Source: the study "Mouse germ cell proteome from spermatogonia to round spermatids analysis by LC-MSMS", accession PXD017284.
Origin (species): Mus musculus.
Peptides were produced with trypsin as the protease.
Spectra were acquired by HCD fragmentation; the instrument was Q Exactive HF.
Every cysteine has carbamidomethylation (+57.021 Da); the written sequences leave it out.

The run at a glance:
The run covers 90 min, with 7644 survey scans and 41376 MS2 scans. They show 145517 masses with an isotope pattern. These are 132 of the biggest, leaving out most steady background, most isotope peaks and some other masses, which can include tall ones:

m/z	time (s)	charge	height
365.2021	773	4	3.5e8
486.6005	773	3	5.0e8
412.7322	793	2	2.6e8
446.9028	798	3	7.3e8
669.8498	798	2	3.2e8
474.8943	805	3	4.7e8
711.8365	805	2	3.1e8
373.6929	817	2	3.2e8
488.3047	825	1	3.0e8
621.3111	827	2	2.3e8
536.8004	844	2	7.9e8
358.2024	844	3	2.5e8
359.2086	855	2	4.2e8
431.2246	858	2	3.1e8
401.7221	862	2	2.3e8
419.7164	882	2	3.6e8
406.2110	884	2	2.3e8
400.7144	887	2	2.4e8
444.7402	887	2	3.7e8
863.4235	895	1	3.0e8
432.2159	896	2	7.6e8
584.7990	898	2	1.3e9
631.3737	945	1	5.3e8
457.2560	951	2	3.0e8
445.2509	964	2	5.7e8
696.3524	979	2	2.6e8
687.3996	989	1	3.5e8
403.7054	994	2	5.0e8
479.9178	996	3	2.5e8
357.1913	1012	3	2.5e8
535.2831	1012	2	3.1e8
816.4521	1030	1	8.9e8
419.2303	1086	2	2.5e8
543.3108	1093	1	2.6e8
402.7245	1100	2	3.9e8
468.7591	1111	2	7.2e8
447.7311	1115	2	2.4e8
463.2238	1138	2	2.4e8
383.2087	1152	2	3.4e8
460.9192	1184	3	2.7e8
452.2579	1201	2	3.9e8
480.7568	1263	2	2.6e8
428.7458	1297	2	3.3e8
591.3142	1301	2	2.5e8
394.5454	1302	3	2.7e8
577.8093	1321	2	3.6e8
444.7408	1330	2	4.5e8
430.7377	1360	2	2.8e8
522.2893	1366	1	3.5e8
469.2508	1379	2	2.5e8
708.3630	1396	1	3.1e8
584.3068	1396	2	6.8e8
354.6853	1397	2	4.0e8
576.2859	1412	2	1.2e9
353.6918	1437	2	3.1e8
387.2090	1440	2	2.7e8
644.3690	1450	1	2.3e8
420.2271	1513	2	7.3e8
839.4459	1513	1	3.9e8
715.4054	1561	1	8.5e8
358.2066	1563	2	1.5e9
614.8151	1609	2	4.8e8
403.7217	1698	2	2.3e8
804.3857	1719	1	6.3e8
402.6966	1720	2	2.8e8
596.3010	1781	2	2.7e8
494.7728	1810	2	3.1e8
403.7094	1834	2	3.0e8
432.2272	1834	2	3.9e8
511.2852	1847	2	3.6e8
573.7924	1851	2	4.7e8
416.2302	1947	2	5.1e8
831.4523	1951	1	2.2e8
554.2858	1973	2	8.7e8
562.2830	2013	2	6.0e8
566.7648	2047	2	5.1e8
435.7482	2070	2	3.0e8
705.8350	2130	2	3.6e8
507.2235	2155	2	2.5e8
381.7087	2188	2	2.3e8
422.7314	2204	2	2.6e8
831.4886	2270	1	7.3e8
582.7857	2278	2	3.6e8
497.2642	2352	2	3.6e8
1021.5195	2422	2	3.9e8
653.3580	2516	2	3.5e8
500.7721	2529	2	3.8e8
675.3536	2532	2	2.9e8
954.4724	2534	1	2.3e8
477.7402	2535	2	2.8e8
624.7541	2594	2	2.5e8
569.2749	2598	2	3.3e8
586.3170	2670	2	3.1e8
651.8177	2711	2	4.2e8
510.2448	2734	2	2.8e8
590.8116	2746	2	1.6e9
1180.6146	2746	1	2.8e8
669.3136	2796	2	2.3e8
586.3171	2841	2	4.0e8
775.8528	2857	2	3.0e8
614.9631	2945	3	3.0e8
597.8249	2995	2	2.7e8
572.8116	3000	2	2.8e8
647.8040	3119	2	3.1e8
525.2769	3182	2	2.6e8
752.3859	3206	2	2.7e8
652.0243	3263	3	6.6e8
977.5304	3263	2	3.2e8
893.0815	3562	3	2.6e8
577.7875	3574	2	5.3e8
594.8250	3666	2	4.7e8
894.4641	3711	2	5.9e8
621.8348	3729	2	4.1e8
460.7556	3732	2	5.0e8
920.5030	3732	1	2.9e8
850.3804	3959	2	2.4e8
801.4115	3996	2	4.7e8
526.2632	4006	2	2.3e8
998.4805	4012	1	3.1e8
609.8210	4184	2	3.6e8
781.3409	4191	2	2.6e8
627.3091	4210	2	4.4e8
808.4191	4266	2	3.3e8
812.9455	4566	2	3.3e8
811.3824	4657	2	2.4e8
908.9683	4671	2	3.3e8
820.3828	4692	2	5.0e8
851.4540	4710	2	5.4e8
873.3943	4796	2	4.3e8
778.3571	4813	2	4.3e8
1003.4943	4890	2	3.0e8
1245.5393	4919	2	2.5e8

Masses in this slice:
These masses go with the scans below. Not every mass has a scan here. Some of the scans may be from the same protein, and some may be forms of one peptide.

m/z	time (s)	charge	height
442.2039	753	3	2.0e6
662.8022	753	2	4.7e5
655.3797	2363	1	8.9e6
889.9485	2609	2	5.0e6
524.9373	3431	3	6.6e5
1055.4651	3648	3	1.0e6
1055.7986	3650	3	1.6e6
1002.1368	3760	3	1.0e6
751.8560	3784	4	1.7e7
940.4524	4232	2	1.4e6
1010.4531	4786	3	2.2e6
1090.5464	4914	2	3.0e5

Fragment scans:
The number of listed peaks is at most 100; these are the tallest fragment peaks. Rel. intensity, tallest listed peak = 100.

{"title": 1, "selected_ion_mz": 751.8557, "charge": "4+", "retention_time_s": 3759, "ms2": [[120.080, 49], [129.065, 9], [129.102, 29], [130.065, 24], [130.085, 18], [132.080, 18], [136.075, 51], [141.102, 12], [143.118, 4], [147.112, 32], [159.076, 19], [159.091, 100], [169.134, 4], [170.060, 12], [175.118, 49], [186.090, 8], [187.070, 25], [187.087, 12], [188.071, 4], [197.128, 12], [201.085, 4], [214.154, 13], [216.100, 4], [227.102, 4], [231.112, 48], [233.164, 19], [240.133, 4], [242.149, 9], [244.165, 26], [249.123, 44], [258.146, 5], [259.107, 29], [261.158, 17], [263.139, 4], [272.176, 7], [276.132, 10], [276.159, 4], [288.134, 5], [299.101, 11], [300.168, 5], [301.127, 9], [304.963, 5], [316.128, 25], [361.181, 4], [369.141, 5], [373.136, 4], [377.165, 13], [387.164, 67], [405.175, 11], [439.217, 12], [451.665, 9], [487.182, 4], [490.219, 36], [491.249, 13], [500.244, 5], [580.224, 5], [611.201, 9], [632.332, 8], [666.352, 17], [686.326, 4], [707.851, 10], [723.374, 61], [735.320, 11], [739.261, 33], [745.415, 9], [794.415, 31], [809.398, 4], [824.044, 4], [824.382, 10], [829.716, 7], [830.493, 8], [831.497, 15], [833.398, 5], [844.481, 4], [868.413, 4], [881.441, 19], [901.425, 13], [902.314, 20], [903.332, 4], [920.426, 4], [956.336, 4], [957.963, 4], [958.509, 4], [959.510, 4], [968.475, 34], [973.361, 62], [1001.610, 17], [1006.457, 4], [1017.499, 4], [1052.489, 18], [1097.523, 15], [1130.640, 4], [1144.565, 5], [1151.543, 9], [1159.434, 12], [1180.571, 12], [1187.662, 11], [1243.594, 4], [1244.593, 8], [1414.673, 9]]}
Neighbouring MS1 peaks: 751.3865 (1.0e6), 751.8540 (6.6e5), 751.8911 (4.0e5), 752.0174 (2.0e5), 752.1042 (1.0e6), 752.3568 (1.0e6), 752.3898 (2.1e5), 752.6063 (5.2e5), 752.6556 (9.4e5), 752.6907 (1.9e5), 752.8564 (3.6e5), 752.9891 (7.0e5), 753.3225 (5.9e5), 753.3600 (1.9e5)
Top candidate: EFQLWEEQLHSYPHKDQLQEYEK 99%
From: YLP motif-containing protein 1 (Ylpm1, Q9R0I7)
Assignments:
120.080	Imm-F
129.102	y1-H2O
130.085	y1-NH3
136.075	Imm-Y
147.112	y1
159.091	Imm-W
249.123	a2
258.146	y2-H2O
259.107	b2-H2O
276.159	y2
387.164	b3-H2O
405.175	b3
439.217	y3
500.244	b4-H2O
686.326	b5-H2O
707.851	y11 2+
809.398	y6
824.382	y13-NH3 2+
829.716	y19 3+
833.398	b6
901.425	y14 2+
920.426	y7-NH3
957.963	y15 2+
1052.489	y8
1180.571	y9
1414.673	y11

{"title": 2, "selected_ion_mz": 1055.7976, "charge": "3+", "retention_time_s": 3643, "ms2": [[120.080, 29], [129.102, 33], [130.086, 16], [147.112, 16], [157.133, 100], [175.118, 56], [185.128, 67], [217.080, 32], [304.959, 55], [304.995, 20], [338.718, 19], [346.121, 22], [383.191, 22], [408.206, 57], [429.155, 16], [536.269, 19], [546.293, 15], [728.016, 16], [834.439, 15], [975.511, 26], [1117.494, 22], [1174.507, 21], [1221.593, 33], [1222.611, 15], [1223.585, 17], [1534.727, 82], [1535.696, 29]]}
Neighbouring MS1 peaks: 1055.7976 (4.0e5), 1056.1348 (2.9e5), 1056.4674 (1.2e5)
Top candidate: ALSEETWDSGFMGNSSSTADKENALQSSSK at M+1 55%; else none of these 45%
From: Ligand dependent nuclear receptor corepressor (Lcor, A0A571BF12), if the peptide is right
Assignments:
120.080	Imm-F
129.102	y1-H2O
130.086	y1-NH3
147.112	y1
157.133	a2
185.128	b2
217.080	int(SE)
346.121	int(SEE)
383.191	b4-H2O
408.206	y4
536.269	y5
546.293	y10 2+
834.439	y8
1174.507	y23 2+
1534.727	y15-H2O
1535.696	y15-NH3

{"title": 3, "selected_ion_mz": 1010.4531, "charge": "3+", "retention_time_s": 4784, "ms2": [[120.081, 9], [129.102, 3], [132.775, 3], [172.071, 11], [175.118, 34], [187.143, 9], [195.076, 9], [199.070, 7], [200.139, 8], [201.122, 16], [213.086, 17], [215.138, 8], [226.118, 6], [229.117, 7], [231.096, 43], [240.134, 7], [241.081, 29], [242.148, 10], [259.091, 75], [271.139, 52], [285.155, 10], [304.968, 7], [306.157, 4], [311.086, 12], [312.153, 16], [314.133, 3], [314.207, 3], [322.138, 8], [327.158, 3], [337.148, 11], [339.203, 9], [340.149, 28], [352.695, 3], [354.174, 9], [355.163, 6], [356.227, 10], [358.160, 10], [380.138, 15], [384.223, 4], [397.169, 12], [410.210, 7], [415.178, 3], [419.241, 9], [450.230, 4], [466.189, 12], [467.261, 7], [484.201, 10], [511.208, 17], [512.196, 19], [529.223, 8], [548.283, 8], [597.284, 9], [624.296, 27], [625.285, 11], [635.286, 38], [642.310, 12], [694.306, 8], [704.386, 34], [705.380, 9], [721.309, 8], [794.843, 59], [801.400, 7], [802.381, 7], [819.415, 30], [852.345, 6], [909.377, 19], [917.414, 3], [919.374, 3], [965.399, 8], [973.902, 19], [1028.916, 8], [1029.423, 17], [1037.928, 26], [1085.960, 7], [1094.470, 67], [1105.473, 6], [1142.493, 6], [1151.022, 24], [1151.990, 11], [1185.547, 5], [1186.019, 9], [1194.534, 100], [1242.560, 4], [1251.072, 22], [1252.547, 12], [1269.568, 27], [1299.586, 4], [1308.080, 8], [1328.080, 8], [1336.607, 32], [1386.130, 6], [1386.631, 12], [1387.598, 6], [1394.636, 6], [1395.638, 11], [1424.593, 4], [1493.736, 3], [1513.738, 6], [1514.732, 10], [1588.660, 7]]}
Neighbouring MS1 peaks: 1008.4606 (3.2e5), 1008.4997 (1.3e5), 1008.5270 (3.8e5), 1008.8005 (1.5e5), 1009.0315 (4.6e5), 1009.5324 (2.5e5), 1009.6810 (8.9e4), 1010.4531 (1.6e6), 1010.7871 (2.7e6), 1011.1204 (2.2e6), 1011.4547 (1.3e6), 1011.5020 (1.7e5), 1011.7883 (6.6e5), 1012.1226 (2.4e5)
Top candidate: EEVGNISILQENDFGDFGMDDREIMR 99%
From: Double-strand-break repair protein rad21 homolog (Rad21, Q61550)
Assignments:
120.081	Imm-F
172.071	int(GN)
175.118	y1
201.122	int(IS)
229.117	int(EV)
231.096	a2
241.081	b2-H2O
242.148	int(LQ)
259.091	b2
271.139	int(VGN)
285.155	int(GNI)
306.157	y2
314.207	int(ISI)
340.149	b3-H2O
352.695	y5 2+
358.160	b3
384.223	int(VGNI)
397.169	b4-H2O
410.210	y6 2+
415.178	b4
419.241	y3
511.208	b5-H2O
512.196	b5-NH3
529.223	b5
548.283	y4
624.296	b6-H2O
625.285	b6-NH3
635.286	y10 2+
642.310	b6
704.386	y5
721.309	y12 2+
794.843	y13 2+
801.400	y6-H2O
802.381	y6-NH3
819.415	y6
852.345	y14 2+
909.377	y15 2+
917.414	y7-NH3
965.399	y16-NH3 2+
973.902	y16 2+
1028.916	y17-H2O 2+
1029.423	y17-NH3 2+
1037.928	y17 2+
1085.960	y18-NH3 2+
1094.470	y18 2+
1105.473	y9-NH3
1142.493	y19-NH3 2+
1151.022	y19 2+
1186.019	y20-NH3 2+
1194.534	y20 2+
1242.560	y21-NH3 2+
1251.072	y21 2+
1252.547	y10-NH3
1269.568	y10
1299.586	y22-NH3 2+
1308.080	y22 2+
1328.080	y23-NH3 2+
1336.607	y23 2+
1386.130	y24 2+
1386.631	y24 2+ 13C
1424.593	y12-NH3
1588.660	y13

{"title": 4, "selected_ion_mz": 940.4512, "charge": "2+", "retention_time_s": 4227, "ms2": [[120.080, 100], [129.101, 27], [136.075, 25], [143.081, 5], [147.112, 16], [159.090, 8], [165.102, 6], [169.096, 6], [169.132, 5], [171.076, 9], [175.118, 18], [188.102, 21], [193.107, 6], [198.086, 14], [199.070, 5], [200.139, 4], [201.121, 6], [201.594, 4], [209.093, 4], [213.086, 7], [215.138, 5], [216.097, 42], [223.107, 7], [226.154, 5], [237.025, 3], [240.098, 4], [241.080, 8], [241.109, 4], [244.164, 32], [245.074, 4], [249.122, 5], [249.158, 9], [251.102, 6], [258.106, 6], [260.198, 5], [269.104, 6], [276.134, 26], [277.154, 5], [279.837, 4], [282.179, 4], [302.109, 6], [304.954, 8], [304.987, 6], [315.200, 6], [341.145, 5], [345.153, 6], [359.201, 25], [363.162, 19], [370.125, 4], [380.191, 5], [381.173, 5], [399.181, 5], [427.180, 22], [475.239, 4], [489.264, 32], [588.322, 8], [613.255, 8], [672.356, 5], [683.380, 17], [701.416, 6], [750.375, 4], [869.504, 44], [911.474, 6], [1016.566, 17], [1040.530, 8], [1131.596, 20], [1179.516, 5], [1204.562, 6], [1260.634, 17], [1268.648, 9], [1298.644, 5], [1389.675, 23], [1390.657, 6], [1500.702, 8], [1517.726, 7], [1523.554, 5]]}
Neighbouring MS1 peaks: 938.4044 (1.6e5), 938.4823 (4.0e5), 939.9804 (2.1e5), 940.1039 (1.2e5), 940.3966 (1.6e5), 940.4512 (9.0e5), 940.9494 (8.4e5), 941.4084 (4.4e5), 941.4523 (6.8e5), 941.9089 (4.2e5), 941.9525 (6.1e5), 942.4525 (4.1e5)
Top candidate: unknown

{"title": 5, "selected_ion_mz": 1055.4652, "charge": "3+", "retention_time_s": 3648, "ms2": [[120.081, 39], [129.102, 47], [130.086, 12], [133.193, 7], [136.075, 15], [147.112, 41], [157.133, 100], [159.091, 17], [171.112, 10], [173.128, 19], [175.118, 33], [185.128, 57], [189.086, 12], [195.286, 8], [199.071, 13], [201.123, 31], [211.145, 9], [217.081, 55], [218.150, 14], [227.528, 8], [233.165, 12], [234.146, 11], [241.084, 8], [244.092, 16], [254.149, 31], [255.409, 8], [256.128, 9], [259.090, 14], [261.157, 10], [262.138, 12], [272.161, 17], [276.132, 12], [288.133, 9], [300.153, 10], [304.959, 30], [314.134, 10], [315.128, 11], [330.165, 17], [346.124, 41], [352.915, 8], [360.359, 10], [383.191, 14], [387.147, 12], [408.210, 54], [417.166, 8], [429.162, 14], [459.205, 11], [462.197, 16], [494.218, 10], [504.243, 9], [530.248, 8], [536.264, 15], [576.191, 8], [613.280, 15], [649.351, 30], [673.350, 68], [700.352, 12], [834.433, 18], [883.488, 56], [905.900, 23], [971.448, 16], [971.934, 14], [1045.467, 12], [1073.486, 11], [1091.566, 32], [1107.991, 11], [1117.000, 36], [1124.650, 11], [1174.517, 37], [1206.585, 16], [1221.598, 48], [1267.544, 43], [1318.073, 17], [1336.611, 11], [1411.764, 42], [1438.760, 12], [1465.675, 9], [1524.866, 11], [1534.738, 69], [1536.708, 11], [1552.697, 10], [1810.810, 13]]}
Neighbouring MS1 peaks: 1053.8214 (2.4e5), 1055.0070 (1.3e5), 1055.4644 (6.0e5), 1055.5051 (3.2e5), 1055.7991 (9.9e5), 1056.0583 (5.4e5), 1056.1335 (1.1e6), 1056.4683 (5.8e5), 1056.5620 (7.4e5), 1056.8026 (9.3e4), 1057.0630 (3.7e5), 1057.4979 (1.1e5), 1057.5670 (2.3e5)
Top candidate: ALSEETWDSGFMGNSSSTADKENALQSSSK 99%
From: Ligand dependent nuclear receptor corepressor (Lcor, A0A571BF12)
Assignments:
120.081	Imm-F
129.102	y1-H2O
130.086	y1-NH3
147.112	y1
157.133	a2
159.091	Imm-W
185.128	b2
189.086	int(ST)
199.071	int(SE-H2O)
217.081	int(SE)
234.146	y2
244.092	int(EN)
254.149	b3-H2O
259.090	int(EE)
272.161	b3
288.133	int(TW)
315.128	int(ENA)
346.124	int(SEE)
383.191	b4-H2O
408.210	y4
530.248	b5
536.264	y5
613.280	b6-H2O
649.351	y6
834.433	y8
971.448	y19 2+
1073.486	y21 2+
1091.566	y10
1107.991	y22-H2O 2+
1117.000	y22 2+
1174.517	y23 2+
1206.585	y11
1267.544	y24 2+
1318.073	y25 2+
1534.738	y15-H2O
1810.810	y18
Another precursor seems to contribute: SIEEQLGTEIKPIPSNIDK, 2+, precursor 1056.06. Ions: b2 201.123, y2 262.138, b3 330.165, b4 459.205, y6 673.350, b6 700.352, y8 883.488, y14 1524.866

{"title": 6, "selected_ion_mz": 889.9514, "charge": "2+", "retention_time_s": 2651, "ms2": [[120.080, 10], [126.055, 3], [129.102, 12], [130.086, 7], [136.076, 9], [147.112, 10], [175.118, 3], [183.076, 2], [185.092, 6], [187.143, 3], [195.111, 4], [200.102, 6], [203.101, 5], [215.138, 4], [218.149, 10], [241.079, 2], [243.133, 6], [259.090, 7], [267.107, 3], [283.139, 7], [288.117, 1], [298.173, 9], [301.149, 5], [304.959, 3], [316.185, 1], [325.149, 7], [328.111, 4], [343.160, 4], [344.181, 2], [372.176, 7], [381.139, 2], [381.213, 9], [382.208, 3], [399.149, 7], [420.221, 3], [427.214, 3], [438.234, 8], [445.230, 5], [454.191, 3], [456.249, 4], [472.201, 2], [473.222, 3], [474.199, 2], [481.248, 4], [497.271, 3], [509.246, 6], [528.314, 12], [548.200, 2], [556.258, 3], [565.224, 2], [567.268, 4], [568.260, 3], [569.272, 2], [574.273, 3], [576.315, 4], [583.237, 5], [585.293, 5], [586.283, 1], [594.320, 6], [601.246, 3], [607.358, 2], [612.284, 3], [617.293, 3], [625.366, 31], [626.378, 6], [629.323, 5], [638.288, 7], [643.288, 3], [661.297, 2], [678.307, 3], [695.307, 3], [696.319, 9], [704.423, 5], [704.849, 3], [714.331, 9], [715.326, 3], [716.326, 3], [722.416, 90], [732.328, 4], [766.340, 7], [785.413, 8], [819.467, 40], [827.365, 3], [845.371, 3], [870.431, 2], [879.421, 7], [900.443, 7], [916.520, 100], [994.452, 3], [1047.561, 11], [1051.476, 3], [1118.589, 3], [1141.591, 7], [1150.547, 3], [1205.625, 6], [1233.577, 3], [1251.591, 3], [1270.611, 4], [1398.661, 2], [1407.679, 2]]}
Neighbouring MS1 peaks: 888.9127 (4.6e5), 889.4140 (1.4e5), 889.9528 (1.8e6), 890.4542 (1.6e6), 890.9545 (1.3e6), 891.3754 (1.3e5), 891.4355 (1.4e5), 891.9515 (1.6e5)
Top candidate: TTIEESAMPPPPPQGVK 99%
From: Double-strand-break repair protein rad21 homolog (Rad21, Q61550)
Assignments:
129.102	y1-H2O
130.086	y1-NH3
147.112	y1
185.092	b2-H2O
187.143	int(TI-CO)
195.111	int(PP)
203.101	b2
215.138	int(TI)
241.079	int(EE-H2O)
243.133	int(IE)
259.090	int(EE)
283.139	int(PQG)
288.117	int(ESA)
298.173	b3-H2O
316.185	b3
344.181	int(TIE)
372.176	int(IEE)
382.208	int(PQGV)
420.221	int(PPPQ)
427.214	b4-H2O
445.230	b4
473.222	int(TIEE)
528.314	y5
556.258	b5-H2O
574.273	b5
576.315	int(PPPQGV)
594.320	y12-H2O 2+
625.366	y6
643.288	b6-H2O
661.297	b6
714.331	b7-H2O
722.416	y7
732.328	b7
819.467	y8
845.371	b8-H2O
916.520	y9
1047.561	y10
1118.589	y11
1205.625	y12
1233.577	b12-H2O
1251.591	b12

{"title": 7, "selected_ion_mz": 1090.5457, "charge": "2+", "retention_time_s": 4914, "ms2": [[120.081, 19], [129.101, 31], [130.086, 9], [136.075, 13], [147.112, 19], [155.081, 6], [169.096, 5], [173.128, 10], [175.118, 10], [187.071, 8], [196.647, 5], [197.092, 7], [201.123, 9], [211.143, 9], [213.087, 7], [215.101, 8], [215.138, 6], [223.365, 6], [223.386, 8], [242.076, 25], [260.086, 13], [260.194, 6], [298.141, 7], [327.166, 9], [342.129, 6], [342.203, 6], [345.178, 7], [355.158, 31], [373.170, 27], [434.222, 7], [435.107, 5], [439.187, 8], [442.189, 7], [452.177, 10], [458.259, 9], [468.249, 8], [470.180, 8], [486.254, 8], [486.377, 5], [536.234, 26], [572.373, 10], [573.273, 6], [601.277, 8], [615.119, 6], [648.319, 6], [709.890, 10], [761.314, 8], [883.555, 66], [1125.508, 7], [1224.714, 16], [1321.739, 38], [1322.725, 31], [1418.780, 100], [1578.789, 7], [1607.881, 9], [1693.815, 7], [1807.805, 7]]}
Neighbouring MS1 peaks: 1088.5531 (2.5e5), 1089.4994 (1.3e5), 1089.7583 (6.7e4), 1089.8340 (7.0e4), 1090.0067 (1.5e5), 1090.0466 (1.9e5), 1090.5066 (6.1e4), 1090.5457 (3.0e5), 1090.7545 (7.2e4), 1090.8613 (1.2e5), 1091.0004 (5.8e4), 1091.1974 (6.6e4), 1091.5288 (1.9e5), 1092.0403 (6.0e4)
Top candidate: N[Deamidated]GSLLDCPPPEDPTIAQLLK at M+1 90%
From: Phosphoinositide 3-kinase regulatory subunit 4 (Pik3r4, Q8VD65)
Assignments:
129.101	y1-H2O
130.086	y1-NH3
147.112	y1
173.128	int(SL-CO)
201.123	int(SL)
213.087	int(DP)
215.138	int(TI)
242.076	b3-H2O
260.086	b3
260.194	y2
342.129	int(PED)
342.203	int(LLD)
355.158	b4-H2O
373.170	b4
458.259	a5
468.249	b5-H2O
486.254	b5
536.234	int(PPPED)
572.373	y5
601.277	b6
709.890	y13 2+
761.314	b7
883.555	y8
1321.739	y12
1418.780	y13
1578.789	y14
1693.815	y15

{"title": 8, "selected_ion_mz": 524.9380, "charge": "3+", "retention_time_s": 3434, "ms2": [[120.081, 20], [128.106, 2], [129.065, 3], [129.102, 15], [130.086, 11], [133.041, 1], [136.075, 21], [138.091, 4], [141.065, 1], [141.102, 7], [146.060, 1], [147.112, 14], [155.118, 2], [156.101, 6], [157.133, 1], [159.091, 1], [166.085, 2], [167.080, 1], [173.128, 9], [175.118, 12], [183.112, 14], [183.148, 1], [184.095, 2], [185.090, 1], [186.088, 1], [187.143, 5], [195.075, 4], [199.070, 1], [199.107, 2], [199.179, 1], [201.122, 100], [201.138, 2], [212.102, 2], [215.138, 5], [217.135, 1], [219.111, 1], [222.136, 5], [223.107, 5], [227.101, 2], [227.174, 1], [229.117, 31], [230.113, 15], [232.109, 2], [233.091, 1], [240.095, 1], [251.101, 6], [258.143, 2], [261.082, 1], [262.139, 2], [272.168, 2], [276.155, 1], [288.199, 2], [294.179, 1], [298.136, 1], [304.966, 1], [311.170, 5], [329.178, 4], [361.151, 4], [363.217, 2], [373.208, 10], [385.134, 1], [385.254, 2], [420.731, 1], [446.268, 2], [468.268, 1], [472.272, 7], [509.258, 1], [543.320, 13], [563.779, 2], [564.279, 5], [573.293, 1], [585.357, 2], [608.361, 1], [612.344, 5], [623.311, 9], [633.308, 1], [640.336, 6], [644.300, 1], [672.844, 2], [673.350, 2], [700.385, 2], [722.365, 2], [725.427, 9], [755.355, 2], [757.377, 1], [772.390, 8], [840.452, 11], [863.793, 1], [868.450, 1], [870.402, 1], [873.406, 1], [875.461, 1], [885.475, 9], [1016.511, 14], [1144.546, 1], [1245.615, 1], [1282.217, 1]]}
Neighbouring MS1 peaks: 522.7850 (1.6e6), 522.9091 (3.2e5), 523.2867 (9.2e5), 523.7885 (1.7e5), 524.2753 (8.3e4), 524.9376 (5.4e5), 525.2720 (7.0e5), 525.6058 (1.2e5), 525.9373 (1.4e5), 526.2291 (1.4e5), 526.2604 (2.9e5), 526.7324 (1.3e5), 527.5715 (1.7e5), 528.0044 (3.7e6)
Top candidate: DLVTQMINREPEK 99%
From: Phosphoinositide 3-kinase regulatory subunit 4 (Pik3r4, Q8VD65)
Assignments:
129.102	y1-H2O
130.086	y1-NH3
147.112	y1
199.107	int(EP-CO)
201.122	a2
212.102	int(TQ-H2O)
227.101	int(EP)
229.117	b2
230.113	int(TQ)
258.143	y2-H2O
276.155	y2
311.170	int(VTQ-H2O)
329.178	int(VTQ)
361.151	int(TQM)
373.208	y3
563.779	y9-H2O 2+
564.279	y9-NH3 2+
623.311	y10 2+
640.336	y5-H2O
672.844	y11 2+
673.350	y11 2+ 13C
755.355	y6-NH3
772.390	y6
868.450	y7-NH3
885.475	y7
1016.511	y8
1245.615	y10

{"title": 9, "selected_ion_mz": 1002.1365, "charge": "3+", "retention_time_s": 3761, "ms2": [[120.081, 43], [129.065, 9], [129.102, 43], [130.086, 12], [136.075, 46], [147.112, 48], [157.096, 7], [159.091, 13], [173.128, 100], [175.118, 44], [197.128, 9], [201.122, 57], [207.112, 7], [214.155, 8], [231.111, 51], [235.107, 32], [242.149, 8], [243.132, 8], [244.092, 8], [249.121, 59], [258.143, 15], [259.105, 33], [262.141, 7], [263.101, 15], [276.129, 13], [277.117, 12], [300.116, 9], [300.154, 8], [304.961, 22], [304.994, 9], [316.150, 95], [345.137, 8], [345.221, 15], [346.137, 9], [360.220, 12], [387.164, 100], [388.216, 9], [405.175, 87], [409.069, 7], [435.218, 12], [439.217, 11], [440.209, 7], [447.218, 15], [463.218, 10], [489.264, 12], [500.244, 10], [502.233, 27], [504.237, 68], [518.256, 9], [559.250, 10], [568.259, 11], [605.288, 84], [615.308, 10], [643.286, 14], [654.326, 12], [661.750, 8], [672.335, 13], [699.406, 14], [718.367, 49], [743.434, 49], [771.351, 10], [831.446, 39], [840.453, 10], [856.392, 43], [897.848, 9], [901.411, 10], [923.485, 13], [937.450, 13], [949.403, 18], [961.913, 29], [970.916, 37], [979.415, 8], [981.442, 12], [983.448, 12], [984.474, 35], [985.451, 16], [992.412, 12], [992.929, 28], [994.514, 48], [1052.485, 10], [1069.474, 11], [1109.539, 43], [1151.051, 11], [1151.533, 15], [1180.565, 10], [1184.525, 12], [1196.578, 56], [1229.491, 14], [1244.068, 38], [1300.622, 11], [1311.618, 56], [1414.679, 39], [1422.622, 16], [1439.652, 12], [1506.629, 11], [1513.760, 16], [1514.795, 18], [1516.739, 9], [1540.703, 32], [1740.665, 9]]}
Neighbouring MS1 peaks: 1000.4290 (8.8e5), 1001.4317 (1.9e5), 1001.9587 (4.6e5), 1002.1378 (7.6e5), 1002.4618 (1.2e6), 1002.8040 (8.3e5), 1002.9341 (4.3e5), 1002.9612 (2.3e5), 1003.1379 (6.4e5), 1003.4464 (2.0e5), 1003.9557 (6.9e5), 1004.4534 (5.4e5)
Same neutral mass as scan 1, at another charge and at about the same time. Recurring here: scan 1's b3, y1, y3, y8, y9, y11 and y14 2+.
Top candidate: EFQLWEEQLHSYPHKDQLQEYEK 99%
From: YLP motif-containing protein 1 (Ylpm1, Q9R0I7)
Assignments:
120.081	Imm-F
129.102	y1-H2O
130.086	y1-NH3
136.075	Imm-Y
147.112	y1
159.091	Imm-W
249.121	a2
258.143	y2-H2O
259.105	b2-H2O
277.117	b2
387.164	b3-H2O
405.175	b3
439.217	y3
500.244	b4-H2O
518.256	b4
568.259	y4
901.411	y14 2+
937.450	y7
1052.485	y8
1151.051	y18 2+
1180.565	y9
1244.068	y19 2+
1300.622	y20 2+
1414.679	y11

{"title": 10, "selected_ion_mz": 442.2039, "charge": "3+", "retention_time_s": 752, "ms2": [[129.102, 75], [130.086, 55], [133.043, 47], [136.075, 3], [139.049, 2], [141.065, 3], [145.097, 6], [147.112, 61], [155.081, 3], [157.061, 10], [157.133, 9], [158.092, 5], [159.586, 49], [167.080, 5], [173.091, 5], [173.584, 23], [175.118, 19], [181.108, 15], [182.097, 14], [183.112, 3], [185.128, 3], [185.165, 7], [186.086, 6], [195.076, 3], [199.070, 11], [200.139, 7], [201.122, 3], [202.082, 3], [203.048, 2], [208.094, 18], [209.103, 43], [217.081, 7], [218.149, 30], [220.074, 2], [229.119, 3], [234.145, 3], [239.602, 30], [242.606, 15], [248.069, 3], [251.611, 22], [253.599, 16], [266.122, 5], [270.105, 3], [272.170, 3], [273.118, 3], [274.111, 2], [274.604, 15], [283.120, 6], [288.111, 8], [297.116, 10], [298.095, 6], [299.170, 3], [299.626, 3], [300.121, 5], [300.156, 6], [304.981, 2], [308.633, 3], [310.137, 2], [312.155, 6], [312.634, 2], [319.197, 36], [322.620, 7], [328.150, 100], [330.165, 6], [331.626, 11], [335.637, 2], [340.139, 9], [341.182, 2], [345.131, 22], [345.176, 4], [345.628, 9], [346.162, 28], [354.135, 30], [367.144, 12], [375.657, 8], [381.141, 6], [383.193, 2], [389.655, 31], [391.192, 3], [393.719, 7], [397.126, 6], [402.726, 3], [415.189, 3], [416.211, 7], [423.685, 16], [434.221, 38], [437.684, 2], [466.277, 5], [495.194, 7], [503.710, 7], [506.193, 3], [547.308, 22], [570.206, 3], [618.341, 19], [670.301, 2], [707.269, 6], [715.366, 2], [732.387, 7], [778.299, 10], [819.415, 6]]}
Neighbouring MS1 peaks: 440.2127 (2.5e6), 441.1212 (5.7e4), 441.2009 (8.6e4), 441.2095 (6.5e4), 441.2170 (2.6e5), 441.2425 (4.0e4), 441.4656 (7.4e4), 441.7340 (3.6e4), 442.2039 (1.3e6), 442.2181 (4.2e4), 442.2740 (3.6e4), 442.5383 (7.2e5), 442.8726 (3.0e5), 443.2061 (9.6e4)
Top candidate: HAHCSNALDTAK 99%
From: Ligand dependent nuclear receptor corepressor (Lcor, A0A571BF12)
Assignments:
129.102	y1-H2O
130.086	y1-NH3
133.043	Imm-C(cam)
145.097	int(TA-CO)
147.112	y1
155.081	int(TA-H2O)
157.133	int(AL-CO)
158.092	int(NA-CO)
173.091	int(TA)
173.584	b3 2+
181.108	a2
185.128	int(AL)
186.086	int(NA)
199.070	int(DT-H2O)
200.139	y2-H2O
201.122	y2-NH3
202.082	int(SN)
209.103	b2
217.081	int(DT)
218.149	y2
220.074	int(CS-CO)
229.119	int(LD)
248.069	int(CS)
253.599	b4 2+
273.118	int(SNA)
288.111	b5-H2O 2+
297.116	b5 2+
298.095	int(HC)
299.170	int(NAL)
300.156	int(ALD)
312.155	int(LDT-H2O)
319.197	y3
328.150	b3-H2O
330.165	int(LDT)
345.131	b6-H2O 2+
346.162	b3
354.135	b6 2+
381.141	b7-NH3 2+
389.655	b7 2+
416.211	y4-H2O
434.221	y4
437.684	b8-NH3 2+
495.194	b9-NH3 2+
503.710	b9 2+
506.193	b4
547.308	y5
618.341	y6
707.269	b6
715.366	y7-NH3
732.387	y7
778.299	b7
819.415	y8

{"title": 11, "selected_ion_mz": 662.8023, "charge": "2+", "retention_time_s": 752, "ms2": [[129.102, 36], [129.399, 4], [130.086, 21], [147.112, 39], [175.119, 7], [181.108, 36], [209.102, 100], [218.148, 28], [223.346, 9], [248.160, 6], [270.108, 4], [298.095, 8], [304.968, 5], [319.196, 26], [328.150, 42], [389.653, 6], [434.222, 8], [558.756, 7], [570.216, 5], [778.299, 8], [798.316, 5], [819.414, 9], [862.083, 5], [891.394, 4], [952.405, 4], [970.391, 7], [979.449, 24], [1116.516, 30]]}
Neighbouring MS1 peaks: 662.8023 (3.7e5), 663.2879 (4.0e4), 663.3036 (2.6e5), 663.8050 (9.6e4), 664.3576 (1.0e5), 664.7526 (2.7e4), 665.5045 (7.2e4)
Same neutral mass as scan 10, at another charge and at about the same time. The peaks in common include scan 10's b2, b7, b7 2+, y1, y2, y3, y4 and y8.
Top candidate: HAHCSNALDTAK 99%
From: Ligand dependent nuclear receptor corepressor (Lcor, A0A571BF12)
Assignments:
129.102	y1-H2O
130.086	y1-NH3
147.112	y1
181.108	a2
209.102	b2
218.148	y2
298.095	int(HC)
319.196	y3
328.150	b3-H2O
389.653	b7 2+
434.222	y4
558.756	y10 2+
778.299	b7
819.414	y8
891.394	b8
979.449	y9
1116.516	y10

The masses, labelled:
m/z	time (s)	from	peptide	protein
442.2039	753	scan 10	HAHCSNALDTAK	Lcor
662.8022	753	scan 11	HAHCSNALDTAK	Lcor
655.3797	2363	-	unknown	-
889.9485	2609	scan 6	TTIEESAMPPPPPQGVK	Rad21
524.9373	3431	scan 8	DLVTQMINREPEK	Pik3r4
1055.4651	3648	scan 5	ALSEETWDSGFMGNSSSTADKENALQSSSK	Lcor
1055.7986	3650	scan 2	ALSEETWDSGFMGNSSSTADKENALQSSSK at M+1 (uncertain)	Lcor, if the peptide is right
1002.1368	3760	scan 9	EFQLWEEQLHSYPHKDQLQEYEK	Ylpm1
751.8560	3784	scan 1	EFQLWEEQLHSYPHKDQLQEYEK	Ylpm1
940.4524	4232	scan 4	unknown	-
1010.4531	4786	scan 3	EEVGNISILQENDFGDFGMDDREIMR	Rad21
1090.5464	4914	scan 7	N[Deamidated]GSLLDCPPPEDPTIAQLLK at M+1	Pik3r4

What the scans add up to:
- Scans 3 and 6: 2 peptides of Double-strand-break repair protein rad21 homolog (Rad21, Q61550). These scans cover residues 147-172 and 465-481 of its 635 residues.
- Scans 5, 10 and 11: 2 peptides of Ligand dependent nuclear receptor corepressor (Lcor, A0A571BF12). These scans cover residues 343-372 and 1198-1209 of its 1696 residues. Scan 2 may belong here too.
- Scans 7 and 8: 2 peptides of Phosphoinositide 3-kinase regulatory subunit 4 (Pik3r4, Q8VD65). These scans cover residues 288-300 and 753-772 of its 1358 residues.